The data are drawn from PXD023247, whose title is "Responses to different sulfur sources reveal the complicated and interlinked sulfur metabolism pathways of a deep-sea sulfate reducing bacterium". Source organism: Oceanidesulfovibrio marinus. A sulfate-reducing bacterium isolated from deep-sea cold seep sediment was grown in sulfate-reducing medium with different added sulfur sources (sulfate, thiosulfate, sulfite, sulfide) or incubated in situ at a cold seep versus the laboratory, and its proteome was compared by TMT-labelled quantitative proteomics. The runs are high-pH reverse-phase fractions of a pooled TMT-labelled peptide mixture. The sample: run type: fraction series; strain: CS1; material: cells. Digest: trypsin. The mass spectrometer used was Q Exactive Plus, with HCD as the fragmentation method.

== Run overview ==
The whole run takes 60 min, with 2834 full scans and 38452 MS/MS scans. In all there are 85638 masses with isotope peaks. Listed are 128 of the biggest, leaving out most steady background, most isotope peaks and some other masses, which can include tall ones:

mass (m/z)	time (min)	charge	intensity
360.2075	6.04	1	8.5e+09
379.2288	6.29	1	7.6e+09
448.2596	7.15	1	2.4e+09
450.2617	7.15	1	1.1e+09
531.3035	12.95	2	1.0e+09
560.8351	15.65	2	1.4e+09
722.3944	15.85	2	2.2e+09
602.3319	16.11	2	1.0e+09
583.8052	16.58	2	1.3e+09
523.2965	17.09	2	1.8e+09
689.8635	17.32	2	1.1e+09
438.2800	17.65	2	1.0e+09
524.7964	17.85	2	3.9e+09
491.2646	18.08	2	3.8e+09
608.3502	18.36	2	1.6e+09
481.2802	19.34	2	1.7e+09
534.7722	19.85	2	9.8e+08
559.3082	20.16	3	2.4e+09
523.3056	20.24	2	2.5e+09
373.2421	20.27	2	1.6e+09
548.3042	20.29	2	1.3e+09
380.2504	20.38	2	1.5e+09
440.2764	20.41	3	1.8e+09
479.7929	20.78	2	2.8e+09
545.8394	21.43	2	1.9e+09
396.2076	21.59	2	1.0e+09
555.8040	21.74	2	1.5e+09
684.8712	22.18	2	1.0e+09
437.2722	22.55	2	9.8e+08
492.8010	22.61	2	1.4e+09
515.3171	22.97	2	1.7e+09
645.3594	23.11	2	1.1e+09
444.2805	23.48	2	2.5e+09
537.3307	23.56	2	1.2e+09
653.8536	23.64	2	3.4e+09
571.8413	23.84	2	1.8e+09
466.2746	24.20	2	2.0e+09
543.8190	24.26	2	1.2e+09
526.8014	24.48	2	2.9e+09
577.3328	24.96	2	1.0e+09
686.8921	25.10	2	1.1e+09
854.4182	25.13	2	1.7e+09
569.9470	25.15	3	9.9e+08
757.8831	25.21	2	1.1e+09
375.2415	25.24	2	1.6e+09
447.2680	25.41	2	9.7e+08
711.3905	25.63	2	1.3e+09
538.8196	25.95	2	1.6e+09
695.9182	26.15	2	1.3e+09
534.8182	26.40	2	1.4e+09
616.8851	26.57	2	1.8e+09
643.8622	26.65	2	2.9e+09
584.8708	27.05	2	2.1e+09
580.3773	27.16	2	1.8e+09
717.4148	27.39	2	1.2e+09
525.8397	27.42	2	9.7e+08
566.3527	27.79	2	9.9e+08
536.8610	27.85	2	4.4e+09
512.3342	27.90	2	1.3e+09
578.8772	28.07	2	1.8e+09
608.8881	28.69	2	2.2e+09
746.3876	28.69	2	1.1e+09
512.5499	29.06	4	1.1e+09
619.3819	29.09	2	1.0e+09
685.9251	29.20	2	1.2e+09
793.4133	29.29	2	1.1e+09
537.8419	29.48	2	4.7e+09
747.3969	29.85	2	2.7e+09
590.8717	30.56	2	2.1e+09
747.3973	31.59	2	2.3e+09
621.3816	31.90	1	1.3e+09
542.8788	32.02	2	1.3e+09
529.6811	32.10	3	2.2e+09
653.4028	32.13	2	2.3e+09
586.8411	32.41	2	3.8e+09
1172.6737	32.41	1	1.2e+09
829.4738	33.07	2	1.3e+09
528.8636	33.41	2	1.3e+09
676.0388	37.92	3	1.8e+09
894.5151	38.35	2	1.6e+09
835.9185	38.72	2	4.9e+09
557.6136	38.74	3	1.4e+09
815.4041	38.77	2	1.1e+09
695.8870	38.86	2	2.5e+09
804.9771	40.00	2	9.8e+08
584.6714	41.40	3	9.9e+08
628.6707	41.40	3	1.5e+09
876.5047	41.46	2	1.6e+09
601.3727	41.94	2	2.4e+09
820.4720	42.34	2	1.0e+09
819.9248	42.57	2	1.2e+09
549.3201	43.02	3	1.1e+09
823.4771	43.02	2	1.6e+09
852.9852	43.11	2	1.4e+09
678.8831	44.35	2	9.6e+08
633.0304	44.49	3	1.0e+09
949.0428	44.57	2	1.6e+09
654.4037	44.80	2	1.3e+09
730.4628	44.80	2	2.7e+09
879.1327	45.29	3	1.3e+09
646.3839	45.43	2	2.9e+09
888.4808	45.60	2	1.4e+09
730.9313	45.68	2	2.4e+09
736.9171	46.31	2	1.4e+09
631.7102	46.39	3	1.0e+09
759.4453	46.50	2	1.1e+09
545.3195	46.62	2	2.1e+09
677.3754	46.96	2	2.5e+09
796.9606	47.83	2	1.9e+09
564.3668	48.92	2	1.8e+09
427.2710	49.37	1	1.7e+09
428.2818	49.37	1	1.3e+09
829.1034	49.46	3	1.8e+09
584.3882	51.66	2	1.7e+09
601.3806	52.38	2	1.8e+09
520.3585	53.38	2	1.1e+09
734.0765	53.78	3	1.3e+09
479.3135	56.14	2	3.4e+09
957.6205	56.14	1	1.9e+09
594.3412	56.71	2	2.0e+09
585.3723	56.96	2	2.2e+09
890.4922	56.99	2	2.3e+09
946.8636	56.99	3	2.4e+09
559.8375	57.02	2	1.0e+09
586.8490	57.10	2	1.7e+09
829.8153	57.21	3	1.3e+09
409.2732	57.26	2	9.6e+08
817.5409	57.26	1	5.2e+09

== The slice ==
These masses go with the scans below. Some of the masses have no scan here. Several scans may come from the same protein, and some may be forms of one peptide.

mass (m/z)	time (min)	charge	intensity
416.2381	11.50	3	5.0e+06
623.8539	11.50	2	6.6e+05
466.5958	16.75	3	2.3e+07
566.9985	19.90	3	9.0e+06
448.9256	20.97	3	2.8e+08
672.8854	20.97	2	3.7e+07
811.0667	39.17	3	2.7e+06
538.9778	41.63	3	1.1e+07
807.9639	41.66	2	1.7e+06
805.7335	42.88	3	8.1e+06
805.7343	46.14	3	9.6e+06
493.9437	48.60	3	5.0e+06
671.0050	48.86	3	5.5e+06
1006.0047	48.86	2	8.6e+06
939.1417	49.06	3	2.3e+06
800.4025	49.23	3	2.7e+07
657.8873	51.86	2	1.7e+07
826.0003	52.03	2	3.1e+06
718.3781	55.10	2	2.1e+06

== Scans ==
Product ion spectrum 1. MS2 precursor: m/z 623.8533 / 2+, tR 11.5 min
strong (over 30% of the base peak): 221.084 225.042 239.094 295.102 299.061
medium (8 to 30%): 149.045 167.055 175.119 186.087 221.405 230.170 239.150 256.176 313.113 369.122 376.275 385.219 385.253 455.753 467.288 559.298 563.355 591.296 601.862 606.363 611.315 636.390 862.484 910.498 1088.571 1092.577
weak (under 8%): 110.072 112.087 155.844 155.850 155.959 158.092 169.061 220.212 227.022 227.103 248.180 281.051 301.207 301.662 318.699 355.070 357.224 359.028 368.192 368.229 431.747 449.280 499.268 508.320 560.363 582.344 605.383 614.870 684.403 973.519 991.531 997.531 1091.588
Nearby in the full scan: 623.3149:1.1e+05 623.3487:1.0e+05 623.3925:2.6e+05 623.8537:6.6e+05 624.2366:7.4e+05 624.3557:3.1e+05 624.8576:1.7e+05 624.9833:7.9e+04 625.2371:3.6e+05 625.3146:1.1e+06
Likeliest peptide: VREPEPYK(+229.16) [low, 50%]
Source protein: Large ribosomal subunit protein uL6 (rplF, A0A6P1ZCN2), if the peptide is right
Peak labels: y3 (636.390), intact tag (230.170), y5 (862.484), y1 (376.275), b2-NH3 (239.150), b3 (385.219), b5 (611.315), b2 (256.176), a3 (357.224), y6-H2O (973.519), b3-NH3 (368.192), y6 (991.531), immonium R-NH3 (112.087), y5^2 (431.747)

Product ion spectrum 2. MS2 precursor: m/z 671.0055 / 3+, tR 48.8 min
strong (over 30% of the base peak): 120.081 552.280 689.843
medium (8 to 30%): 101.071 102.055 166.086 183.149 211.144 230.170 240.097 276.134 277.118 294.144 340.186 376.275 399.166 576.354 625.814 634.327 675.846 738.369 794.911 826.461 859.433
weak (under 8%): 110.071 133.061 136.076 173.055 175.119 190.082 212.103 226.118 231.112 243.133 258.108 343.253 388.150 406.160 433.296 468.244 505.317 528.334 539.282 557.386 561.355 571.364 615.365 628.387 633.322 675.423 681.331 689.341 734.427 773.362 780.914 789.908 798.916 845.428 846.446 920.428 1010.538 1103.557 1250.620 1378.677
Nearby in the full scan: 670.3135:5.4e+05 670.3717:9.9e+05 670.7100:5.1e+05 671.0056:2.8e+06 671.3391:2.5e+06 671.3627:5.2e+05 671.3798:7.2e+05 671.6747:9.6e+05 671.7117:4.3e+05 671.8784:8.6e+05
Likeliest peptide: (+229.16)-MLRPTC(+57.02)DFQPLEQF [high, 99%]
Source protein: Methyltransferase (E8L03_11155, A0ABX6NI92)
Peak labels: b9^2 (689.843), b7^2 (552.280), immonium F (120.081), y2-H2O (276.134), b8^2 (625.814), y2-NH3 (277.118), internal PL-CO (183.149), y1 (166.086), internal PL (211.144), immonium Q (101.071), b11^2 (794.911), internal PLE (340.186), internal EQ-H2O (240.097), b12^2 (859.433), b10^2 (738.369), intact tag (230.170), y2 (294.144), immonium E (102.055), b9 (1378.677), internal QPLE (468.244), internal EQ (258.108), internal QP (226.118), y3-NH3 (406.160), internal LE (243.133), b8 (1250.620), y5 (633.322), b9-NH3^2 (681.331), b7 (1103.557)

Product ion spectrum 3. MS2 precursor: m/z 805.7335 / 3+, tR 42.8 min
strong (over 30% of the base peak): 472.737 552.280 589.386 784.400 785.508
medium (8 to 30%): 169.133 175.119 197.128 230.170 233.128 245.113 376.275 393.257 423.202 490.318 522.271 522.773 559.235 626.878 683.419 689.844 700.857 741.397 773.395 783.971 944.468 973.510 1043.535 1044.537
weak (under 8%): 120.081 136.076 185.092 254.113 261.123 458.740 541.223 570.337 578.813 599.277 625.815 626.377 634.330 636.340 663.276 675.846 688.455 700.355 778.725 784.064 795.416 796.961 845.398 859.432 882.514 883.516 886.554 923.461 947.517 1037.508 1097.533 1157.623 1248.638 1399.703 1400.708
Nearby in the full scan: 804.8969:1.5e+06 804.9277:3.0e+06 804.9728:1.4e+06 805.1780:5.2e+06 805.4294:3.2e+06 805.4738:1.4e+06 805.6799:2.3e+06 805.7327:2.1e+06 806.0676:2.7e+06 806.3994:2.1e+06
Compared with scan 2, this peptide measures about 404.18 Da heavier. The peaks in common include scan 2's b7^2, b8^2, b9^2 and b12^2. Shifted by that mass: that scan's y5 to 1037.508 (y8 here).
Likeliest peptide: (+229.16)-MLRPTC(+57.02)DFQPLEQFM(+15.99)TR [fairly high, 90%]
Source protein: Methyltransferase (E8L03_11155, A0ABX6NI92)
Peak labels: parent-CH4SO^3 (784.400), b7^2 (552.280), y3 (423.202), b9^2 (689.844), intact tag (230.170), y1 (175.119), y8-CH4SO (973.510), b12^2 (859.432), y8 (1037.508), immonium F (120.081), y5-CH4SO (634.330), y10-CH4SO (1248.638), b13^2 (923.461), b8^2 (625.815)
Probable second peptide in the scan: (+229.16)-EHGYEVVLNEPYPSSATDLTPVVNK(+229.16) [z=4] - y1 (376.275), y2 (490.318), y3 (589.386), y4 (688.455), y5 (785.508), b5 (845.398), y6 (886.554), b6 (944.468), b7 (1043.535), b10 (1399.703)

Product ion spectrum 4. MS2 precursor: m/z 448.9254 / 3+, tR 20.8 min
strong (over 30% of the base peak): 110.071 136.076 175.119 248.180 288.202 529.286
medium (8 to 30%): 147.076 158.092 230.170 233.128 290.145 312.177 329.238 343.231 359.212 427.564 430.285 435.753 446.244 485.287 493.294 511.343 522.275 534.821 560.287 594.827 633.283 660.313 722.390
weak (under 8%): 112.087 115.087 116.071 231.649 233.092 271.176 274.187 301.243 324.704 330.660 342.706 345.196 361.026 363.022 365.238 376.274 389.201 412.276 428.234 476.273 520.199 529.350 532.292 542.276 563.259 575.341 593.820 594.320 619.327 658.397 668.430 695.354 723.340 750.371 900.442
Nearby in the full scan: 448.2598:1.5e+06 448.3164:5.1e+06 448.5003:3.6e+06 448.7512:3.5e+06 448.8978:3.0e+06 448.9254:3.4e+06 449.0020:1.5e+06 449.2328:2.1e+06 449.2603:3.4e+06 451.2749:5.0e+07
Likeliest peptide: (+229.16)-VTVRPC(+57.02)DLR [high, 99%]
Source protein: Methyltransferase (E8L03_11155, A0ABX6NI92)
Peak labels: y2 (288.202), b7^2 (529.286), y1 (175.119), intact tag (230.170), y5 (660.313), b2 (430.285), b4^2 (343.231), y1-NH3 (158.092), b3-H2O (511.343), b1 (329.238), immonium R-NH3 (112.087), a1 (301.243), b2-H2O (412.276), y5^2 (330.660), b3 (529.350), b4-NH3 (668.430), y2-NH3 (271.176), y4 (563.259)

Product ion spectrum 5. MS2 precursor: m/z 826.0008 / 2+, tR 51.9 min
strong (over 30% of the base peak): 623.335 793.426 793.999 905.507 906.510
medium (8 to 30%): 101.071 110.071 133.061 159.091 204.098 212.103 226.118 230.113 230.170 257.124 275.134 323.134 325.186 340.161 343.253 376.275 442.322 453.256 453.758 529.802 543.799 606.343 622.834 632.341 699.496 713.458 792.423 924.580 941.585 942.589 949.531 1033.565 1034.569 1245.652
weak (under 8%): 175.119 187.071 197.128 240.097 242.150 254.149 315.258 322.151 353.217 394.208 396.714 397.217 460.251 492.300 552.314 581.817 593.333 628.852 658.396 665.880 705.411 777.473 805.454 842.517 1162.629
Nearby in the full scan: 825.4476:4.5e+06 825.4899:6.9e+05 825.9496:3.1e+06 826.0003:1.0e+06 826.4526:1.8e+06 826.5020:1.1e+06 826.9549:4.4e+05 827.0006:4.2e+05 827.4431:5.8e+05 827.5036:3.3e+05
Likeliest peptide: (+229.16)-IVSEFM(+15.99)PLLK(+229.16) [fairly high, 90%]
Source protein: Methyltransferase (E8L03_11155, A0ABX6NI92)
Peak labels: parent-CH4SO^2 (793.999), intact tag (230.170), b1 (343.253), y1 (376.275), y4 (699.496), b2 (442.322), a1 (315.258), b8 (1162.629), b4 (658.396)

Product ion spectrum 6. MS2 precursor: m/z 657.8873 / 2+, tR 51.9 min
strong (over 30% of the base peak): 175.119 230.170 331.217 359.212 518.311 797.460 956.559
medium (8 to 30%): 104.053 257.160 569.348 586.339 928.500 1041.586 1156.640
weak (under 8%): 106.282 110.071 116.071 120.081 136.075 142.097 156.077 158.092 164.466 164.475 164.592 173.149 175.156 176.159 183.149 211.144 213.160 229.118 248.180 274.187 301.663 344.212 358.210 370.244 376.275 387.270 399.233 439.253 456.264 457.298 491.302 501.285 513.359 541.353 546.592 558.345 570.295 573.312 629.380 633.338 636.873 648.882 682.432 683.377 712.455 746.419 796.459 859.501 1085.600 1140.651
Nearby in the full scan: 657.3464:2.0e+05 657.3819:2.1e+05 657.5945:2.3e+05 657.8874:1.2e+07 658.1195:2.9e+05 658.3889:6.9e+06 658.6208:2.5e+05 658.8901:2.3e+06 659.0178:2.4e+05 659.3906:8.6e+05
Likeliest peptide: (+229.16)-EPIIDMLVR [high, 99%]
Source protein: U32 family peptidase (E8L03_19440, A0ABX6NJX4)
Peak labels: b1 (359.212), y4 (518.311), y8 (956.559), b5 (797.460), y1 (175.119), intact tag (230.170), a1 (331.217), b6 (928.500), b7 (1041.586), y2-NH3 (257.160), immonium M (104.053), b3 (569.348), b8 (1140.651), internal PIID (439.253), y1-NH3 (158.092), y6 (746.419), b4 (682.432), y5 (633.338), y3-NH3 (370.244), internal PI (211.144), parent-H2O^2 (648.882), internal PI-CO (183.149), internal ID (229.118), y2 (274.187), b2 (456.264), internal PIIDML (683.377), y3 (387.270), internal PIIDM (570.295), y4-NH3 (501.285), y7 (859.501), internal LV (213.160), a3 (541.353)

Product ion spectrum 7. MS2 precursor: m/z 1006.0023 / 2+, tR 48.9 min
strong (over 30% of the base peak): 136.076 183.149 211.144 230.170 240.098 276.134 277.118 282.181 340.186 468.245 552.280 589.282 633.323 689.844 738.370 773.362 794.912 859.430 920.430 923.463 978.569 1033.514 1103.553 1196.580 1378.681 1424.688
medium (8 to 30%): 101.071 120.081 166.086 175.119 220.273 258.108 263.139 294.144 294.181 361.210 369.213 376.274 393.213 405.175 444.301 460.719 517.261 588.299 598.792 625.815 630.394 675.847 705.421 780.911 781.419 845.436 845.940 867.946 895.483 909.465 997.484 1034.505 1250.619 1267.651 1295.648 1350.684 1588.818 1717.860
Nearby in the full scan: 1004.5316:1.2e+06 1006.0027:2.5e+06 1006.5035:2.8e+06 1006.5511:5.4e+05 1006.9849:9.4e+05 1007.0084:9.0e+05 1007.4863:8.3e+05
Same neutral mass as scan 2, at another charge and at about the same time. Recurring here: scan 2's b9, b9^2, b10^2, b11^2, b12^2, y1, y2 and y5.
Likeliest peptide: (+229.16)-MLRPTC(+57.02)DFQPLEQF [high, 99%]
Source protein: Methyltransferase (E8L03_11155, A0ABX6NI92)
Peak labels: b9^2 (689.844), b12^2 (859.430), b9 (1378.681), internal PL (211.144), y5 (633.323), internal PL-CO (183.149), b7^2 (552.280), y2-H2O (276.134), b13^2 (923.463), b11^2 (794.912), y2-NH3 (277.118), internal PLE (340.186), internal EQ-H2O (240.098), b10^2 (738.370), internal QPLE (468.245), intact tag (230.170), b7 (1103.553), y1 (166.086), a9 (1350.684), internal EQ (258.108), immonium F (120.081), y2 (294.144), parent-NH3^2 (997.484), b3 (630.394), b8 (1250.619), b12 (1717.860), b1 (361.210), b11 (1588.818), y3-H2O (405.175), b8^2 (625.815), immonium Q (101.071)

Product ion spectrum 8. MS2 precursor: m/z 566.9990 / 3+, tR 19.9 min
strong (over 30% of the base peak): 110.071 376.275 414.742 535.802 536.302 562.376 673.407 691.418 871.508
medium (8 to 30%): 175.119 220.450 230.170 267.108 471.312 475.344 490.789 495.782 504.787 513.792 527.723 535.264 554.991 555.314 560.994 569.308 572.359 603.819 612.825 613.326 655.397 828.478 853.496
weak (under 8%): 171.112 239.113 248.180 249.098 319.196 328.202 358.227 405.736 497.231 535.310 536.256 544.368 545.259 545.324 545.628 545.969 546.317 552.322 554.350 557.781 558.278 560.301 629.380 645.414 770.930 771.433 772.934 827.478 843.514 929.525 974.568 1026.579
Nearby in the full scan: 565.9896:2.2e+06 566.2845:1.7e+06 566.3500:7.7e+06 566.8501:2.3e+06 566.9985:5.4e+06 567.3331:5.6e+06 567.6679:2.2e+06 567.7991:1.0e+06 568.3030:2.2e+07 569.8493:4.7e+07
Likeliest peptide: (+229.16)-GALTTPTHESVK(+229.16) [high, 99%]
Source protein: Large ribosomal subunit protein uL6 (rplF, A0A6P1ZCN2)
Peak labels: immonium H (110.071), y3 (562.376), y4 (691.418), y5^2 (414.742), b5 (673.407), y1 (376.275), b7 (871.508), b9^2 (569.308), b4 (572.359), y2 (475.344), intact tag (230.170), parent-H2O^3 (560.994), b8^2 (504.787), y7^2 (513.792), internal HE (267.108), y5 (828.478), b5-H2O (655.397), b7-H2O (853.496), b8-H2O^2 (495.782), b3 (471.312), b10-H2O^2 (603.819), y8-H2O^2 (555.314), b10^2 (612.825), b10^2 M+1 (613.326), b4-H2O (554.350), a7 (843.514), y5-H2O^2 (405.736), b2 (358.227), y6 (929.525), y7 (1026.579), a5 (645.414), y3-H2O (544.368), internal TH (239.113), internal HE-H2O (249.098), b9-H2O^2 (560.301)

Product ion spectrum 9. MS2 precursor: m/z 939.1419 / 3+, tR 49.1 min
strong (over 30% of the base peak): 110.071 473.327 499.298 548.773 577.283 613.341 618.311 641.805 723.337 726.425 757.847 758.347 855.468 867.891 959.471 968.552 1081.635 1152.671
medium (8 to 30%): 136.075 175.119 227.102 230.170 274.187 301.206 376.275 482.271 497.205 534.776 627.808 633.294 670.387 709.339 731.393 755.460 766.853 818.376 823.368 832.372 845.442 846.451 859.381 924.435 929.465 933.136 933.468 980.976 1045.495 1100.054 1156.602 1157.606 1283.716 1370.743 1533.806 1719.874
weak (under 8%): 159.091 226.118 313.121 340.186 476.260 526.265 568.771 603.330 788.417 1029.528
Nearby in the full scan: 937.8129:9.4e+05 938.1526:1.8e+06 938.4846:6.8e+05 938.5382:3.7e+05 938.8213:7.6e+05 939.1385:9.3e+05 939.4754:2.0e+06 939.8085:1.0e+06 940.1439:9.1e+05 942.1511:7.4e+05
Likeliest peptide: (+229.16)-AMADIGGNHGEYSMALLELNPNLR [high, 99%]
Source protein: Methyltransferase (E8L03_11155, A0ABX6NI92)
Peak labels: b11^2 (641.805), immonium H (110.071), b15^2 (867.891), b4 (618.311), y8 (968.552), b13-H2O^2 M+1 (758.347), b12^2 (723.337), b13-H2O^2 (757.847), y7 (855.468), y4 (499.298), b10^2 (577.283), y10 (1152.671), b9^2 (548.773), y9 (1081.635), y6 (726.425), y5 (613.341), b16^2 (924.435), b13^2 (766.853), intact tag (230.170), y12 (1370.743), y1 (175.119), b14-H2O^2 (823.368), b14^2 (832.372), immonium Y (136.075), parent-NH3^3 (933.468), y15 (1719.874), y13 (1533.806), y11 (1283.716), b11-NH3^2 (633.294), b18^2 (1045.495), b17^2 (980.976), parent-H2O^3 (933.136), b5 (731.393), b15-NH3^2 (859.381), b1 (301.206), b7 (845.442), y4-NH3 (482.271), b6 (788.417), b10-NH3^2 (568.771)

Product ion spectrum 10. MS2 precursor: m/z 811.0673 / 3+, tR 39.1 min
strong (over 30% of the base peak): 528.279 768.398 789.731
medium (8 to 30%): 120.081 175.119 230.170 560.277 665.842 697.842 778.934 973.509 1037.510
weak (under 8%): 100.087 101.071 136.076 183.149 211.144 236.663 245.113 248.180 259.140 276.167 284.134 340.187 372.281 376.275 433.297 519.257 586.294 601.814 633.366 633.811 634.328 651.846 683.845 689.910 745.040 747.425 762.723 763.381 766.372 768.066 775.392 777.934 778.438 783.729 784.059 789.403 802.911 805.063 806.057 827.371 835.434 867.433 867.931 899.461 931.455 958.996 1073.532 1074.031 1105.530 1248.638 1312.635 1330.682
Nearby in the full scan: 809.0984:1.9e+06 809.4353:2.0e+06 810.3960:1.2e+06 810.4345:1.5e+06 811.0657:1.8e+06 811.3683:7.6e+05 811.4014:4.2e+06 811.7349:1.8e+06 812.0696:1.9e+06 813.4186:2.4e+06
Relative to scan 3, the neutral mass is about 16.00 Da heavier. The peaks in common include scan 3's y1 and y8. Shifted by that mass, divided by the ion's charge: scan 3's b7^2 to 560.277, b8^2 to 633.811, b9^2 to 697.842, b12^2 to 867.433, b13^2 to 931.455.
Likeliest peptide: (+229.16)-M(+15.99)LRPTC(+57.02)DFQPLEQFM(+15.99)TR [high, 99%]
Source protein: Methyltransferase (E8L03_11155, A0ABX6NI92)
Peak labels: parent-CH4SO^3 (789.731), b7^2 (560.277), y8 (1037.510), b9^2 (697.842), y8-CH4SO (973.509), y1 (175.119), intact tag (230.170), immonium F (120.081), y10-CH4SO (1248.638), y2-NH3 (259.140), y5-CH4SO (634.328), y10 (1312.635), y8^2 (519.257), b8^2 (633.811), b9-CH4SO (1330.682), immonium Q (101.071), b12^2 M+1 (867.931), b13^2 (931.455), b11^2 (802.911), y6 (827.371), b12^2 (867.433), y2 (276.167), parent-H2O^3 (805.063)

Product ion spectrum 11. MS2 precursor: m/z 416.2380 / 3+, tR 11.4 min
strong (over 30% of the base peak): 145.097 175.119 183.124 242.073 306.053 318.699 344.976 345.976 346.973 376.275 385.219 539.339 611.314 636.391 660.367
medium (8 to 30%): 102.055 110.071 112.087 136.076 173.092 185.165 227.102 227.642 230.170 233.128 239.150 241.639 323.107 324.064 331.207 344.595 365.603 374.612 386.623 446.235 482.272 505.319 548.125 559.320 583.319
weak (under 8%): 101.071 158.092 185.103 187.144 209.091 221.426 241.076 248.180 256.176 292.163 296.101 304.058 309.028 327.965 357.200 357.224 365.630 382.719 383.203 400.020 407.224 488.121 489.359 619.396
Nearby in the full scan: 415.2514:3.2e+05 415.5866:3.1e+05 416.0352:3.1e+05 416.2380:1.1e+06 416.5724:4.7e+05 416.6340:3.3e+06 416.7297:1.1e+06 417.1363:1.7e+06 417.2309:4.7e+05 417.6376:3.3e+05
Likeliest peptide: VREPEPYK(+229.16) [high, 99%]
Source protein: Large ribosomal subunit protein uL6 (rplF, A0A6P1ZCN2)
Peak labels: y1 (376.275), y2 (539.339), b5 (611.314), y3 (636.391), b3 (385.219), y3^2 (318.699), immonium R-NH3 (112.087), a5 (583.319), intact tag (230.170), b4^2 (241.639), b4 (482.272), b4-NH3^2 (233.128), immonium Y (136.076), b2-NH3 (239.150), immonium E (102.055), b2 (256.176), a3 (357.224), internal REP (383.203)

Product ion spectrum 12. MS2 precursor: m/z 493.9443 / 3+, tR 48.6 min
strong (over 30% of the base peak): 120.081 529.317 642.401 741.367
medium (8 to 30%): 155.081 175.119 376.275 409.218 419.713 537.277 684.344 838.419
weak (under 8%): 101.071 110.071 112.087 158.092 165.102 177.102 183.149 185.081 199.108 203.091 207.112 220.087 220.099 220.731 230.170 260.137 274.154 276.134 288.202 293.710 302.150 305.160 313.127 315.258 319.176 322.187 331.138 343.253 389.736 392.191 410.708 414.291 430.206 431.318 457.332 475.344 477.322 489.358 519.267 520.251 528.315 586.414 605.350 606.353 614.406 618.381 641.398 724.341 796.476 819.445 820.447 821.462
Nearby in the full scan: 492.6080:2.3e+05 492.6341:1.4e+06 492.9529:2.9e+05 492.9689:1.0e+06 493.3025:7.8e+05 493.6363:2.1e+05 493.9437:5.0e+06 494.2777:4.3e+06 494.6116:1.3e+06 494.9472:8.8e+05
Likeliest peptide: (+229.16)-IADLPGFQSFR [high, 99%]
Source protein: Methyltransferase (E8L03_11155, A0ABX6NI92)
Peak labels: b3 (529.317), y6 (741.367), b4 (642.401), immonium F (120.081), y7^2 (419.713), y7 (838.419), y4 (537.277), internal PG (155.081), y3 (409.218), y5 (684.344), y1 (175.119), b6 (796.476), b1 (343.253), intact tag (230.170), b2 (414.291), y4-NH3 (520.251), y2 (322.187), internal PGF (302.150), a4 (614.406), a1 (315.258), y1-NH3 (158.092), internal PGFQ (430.206), internal FQ (276.134), immonium Q (101.071), y3-NH3 (392.191), y6-NH3 (724.341), y4-H2O (519.267), y4-H2O^2 (260.137), y2-NH3 (305.160), y7-H2O^2 (410.708), immonium R-NH3 (112.087)

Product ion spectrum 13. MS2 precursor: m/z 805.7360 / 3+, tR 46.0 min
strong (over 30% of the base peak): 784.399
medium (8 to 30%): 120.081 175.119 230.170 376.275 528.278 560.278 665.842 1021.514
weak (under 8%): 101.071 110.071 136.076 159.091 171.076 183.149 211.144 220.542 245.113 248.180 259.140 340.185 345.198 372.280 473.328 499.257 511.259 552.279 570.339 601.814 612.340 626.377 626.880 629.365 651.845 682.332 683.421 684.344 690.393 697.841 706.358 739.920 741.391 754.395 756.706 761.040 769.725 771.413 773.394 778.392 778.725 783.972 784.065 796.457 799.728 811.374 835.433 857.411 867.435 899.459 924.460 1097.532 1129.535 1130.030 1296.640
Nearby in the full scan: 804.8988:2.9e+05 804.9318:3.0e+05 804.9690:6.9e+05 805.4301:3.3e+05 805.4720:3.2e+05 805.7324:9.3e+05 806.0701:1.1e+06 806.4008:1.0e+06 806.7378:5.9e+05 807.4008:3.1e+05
Compared with scan 10, this peptide measures about 15.99 Da lighter. Recurring here: scan 10's b7^2, b9^2, b12^2 and y1. Moved by the same mass, divided by the ion's charge: that scan's y6 to 811.374, y8 to 1021.514, y8^2 to 511.259, y10 to 1296.640.
Likeliest peptide: (+229.16)-M(+15.99)LRPTC(+57.02)DFQPLEQFMTR [fairly high, 90%]
Source protein: Methyltransferase (E8L03_11155, A0ABX6NI92)
Peak labels: parent-CH4SO^3 (784.399), y8 (1021.514), b7^2 (560.278), y1 (175.119), intact tag (230.170), immonium F (120.081), y10 (1296.640), b9^2 (697.841), y5 (682.332), y8^2 (511.259), y6 (811.374), immonium Q (101.071), internal PLE (340.185), parent-H2O^3 (799.728), y2-NH3 (259.140), b12^2 (867.435), y7 (924.460), b3-NH3 (629.365)

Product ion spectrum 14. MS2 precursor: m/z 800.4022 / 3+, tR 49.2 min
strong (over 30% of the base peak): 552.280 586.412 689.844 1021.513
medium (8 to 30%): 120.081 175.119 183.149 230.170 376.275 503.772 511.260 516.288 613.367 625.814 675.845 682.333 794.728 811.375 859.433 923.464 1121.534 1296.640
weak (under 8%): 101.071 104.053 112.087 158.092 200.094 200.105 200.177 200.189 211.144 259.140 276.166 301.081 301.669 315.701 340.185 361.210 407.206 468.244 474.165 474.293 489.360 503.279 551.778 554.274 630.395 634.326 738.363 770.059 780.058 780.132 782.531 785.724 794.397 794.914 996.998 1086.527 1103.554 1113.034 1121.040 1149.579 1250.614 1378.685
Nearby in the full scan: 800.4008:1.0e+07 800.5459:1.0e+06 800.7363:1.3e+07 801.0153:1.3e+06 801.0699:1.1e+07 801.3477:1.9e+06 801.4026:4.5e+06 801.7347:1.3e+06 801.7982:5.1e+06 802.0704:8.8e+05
Compared with scan 3, the neutral mass is about 15.99 Da lighter. Shared peaks include scan 3's b7^2, b8^2, b9^2, b12^2, b13^2 and y1. Moved by the same mass: that scan's y3 to 407.206, y8 to 1021.513.
Likeliest peptide: (+229.16)-MLRPTC(+57.02)DFQPLEQFMTR [high, 99%]
Source protein: Methyltransferase (E8L03_11155, A0ABX6NI92)
Peak labels: b7^2 (552.280), b9^2 (689.844), y8 (1021.513), y1 (175.119), y10 (1296.640), parent-NH3^3 (794.728), intact tag (230.170), immonium F (120.081), y5 (682.333), b12^2 (859.433), y8^2 (511.260), b13^2 (923.464), b3-NH3 (613.367), y6 (811.375), b8^2 (625.814), internal PL-CO (183.149), b3^2 (315.701), immonium Q (101.071), b9 (1378.685), parent-H2O^3 (794.397), b7-NH3 (1086.527), y2-NH3 (259.140), b11^2 (794.914), internal PLE (340.185), internal PL (211.144), b10^2 (738.363), b8 (1250.614), immonium M (104.053), y9 (1149.579), internal PTC(+57.02)D (474.165), b1 (361.210), b7 (1103.554), internal QPLE (468.244), y4 (554.274), b14^2 (996.998), y3 (407.206), b3 (630.395), b16^2 (1113.034), y2 (276.166), y1-NH3 (158.092), b2 (474.293), immonium R-NH3 (112.087)

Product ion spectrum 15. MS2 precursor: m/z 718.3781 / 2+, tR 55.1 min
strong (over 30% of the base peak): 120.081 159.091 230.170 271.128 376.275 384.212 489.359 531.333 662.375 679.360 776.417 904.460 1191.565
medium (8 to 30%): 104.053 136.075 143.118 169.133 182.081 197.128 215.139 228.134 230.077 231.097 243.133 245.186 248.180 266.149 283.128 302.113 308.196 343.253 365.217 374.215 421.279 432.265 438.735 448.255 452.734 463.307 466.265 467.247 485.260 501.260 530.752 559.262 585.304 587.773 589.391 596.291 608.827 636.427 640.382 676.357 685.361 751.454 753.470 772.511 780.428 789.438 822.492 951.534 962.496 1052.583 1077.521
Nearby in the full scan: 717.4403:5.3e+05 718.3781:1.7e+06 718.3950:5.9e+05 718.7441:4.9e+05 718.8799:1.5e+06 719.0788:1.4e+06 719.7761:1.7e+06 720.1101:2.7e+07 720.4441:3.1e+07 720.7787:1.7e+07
Likeliest peptide: (+229.16)-TTVMNWDGGLL [high, 99%]
Source protein: U32 family peptidase (E8L03_19440, A0ABX6NJX4)
Peak labels: b5 (776.417), immonium W (159.091), intact tag (230.170), b3 (531.333), b9 (1191.565), b4 (662.375), y2 (245.186), internal DGG (230.077), b7 (1077.521), internal GGL (228.134), immonium M (104.053), b2 (432.265), b6 (962.496)

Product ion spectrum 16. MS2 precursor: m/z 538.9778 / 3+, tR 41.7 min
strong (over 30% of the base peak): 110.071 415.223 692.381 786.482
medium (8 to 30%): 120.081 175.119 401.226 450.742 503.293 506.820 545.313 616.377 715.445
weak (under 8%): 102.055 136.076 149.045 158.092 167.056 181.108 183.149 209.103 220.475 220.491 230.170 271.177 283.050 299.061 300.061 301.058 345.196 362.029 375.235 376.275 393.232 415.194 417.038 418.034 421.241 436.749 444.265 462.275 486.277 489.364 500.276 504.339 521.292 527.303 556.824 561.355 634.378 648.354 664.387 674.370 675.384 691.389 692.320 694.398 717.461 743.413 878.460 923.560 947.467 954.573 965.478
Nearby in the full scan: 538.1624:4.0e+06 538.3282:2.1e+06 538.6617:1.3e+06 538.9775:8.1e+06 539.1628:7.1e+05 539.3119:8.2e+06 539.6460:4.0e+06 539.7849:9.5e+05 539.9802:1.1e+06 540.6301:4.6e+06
Likeliest peptide: (+229.16)-DVTFHAVLQSLR [high, 99%]
Source protein: Methyltransferase (E8L03_11155, A0ABX6NI92)
Peak labels: immonium H (110.071), b5^2 (415.223), b4 (692.381), y7 (786.482), y6 (715.445), b6^2 (450.742), y5 (616.377), b3 (545.313), immonium F (120.081), y1 (175.119), y4 (503.293), b4-H2O (674.370), a4 (664.387), y8^2 (462.275), b7^2 (500.276), internal HA (209.103), y3 (375.235), b3-H2O (527.303), b2 (444.265), b1 (345.196), intact tag (230.170), y1-NH3 (158.092), internal HA-CO (181.108), y2-NH3 (271.177)

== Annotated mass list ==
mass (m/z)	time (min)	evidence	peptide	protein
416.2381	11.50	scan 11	VREPEPYK(+229.16)	rplF
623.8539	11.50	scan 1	VREPEPYK(+229.16) (only a guess)	rplF, if the peptide is right
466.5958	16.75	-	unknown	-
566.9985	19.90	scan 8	(+229.16)-GALTTPTHESVK(+229.16)	rplF
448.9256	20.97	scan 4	(+229.16)-VTVRPC(+57.02)DLR	Methyltransferase (A0ABX6NI92)
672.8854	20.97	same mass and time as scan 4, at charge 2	(+229.16)-VTVRPC(+57.02)DLR	Methyltransferase (A0ABX6NI92)
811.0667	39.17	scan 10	(+229.16)-M(+15.99)LRPTC(+57.02)DFQPLEQFM(+15.99)TR	Methyltransferase (A0ABX6NI92)
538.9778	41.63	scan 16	(+229.16)-DVTFHAVLQSLR	Methyltransferase (A0ABX6NI92)
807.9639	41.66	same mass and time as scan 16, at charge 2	(+229.16)-DVTFHAVLQSLR	Methyltransferase (A0ABX6NI92)
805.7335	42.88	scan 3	(+229.16)-MLRPTC(+57.02)DFQPLEQFM(+15.99)TR	Methyltransferase (A0ABX6NI92)
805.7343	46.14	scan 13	(+229.16)-M(+15.99)LRPTC(+57.02)DFQPLEQFMTR	Methyltransferase (A0ABX6NI92)
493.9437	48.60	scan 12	(+229.16)-IADLPGFQSFR	Methyltransferase (A0ABX6NI92)
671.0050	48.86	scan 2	(+229.16)-MLRPTC(+57.02)DFQPLEQF	Methyltransferase (A0ABX6NI92)
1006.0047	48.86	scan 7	(+229.16)-MLRPTC(+57.02)DFQPLEQF	Methyltransferase (A0ABX6NI92)
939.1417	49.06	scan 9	(+229.16)-AMADIGGNHGEYSMALLELNPNLR	Methyltransferase (A0ABX6NI92)
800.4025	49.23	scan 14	(+229.16)-MLRPTC(+57.02)DFQPLEQFMTR	Methyltransferase (A0ABX6NI92)
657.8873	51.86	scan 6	(+229.16)-EPIIDMLVR	U32 family peptidase (A0ABX6NJX4)
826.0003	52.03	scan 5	(+229.16)-IVSEFM(+15.99)PLLK(+229.16)	Methyltransferase (A0ABX6NI92)
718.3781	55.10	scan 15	(+229.16)-TTVMNWDGGLL	U32 family peptidase (A0ABX6NJX4)

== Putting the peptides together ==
- Scans 2, 3, 4, 5, 7, 9, 10, 12, 13, 14 and 16: 7 peptides of Methyltransferase (E8L03_11155, A0ABX6NI92). These scans cover residues 1-29, 109-118, 156-190 and 216-224 of its 335 residues.
- Scans 6 and 15: 2 peptides of U32 family peptidase (E8L03_19440, A0ABX6NJX4). These scans cover residues 488-496 and 727-737 of its 737 residues.
- Scans 8 and 11: 2 peptides of Large ribosomal subunit protein uL6 (rplF, A0A6P1ZCN2). These scans cover residues 31-42 and 150-157 of its 178 residues. Scan 1 may belong here too.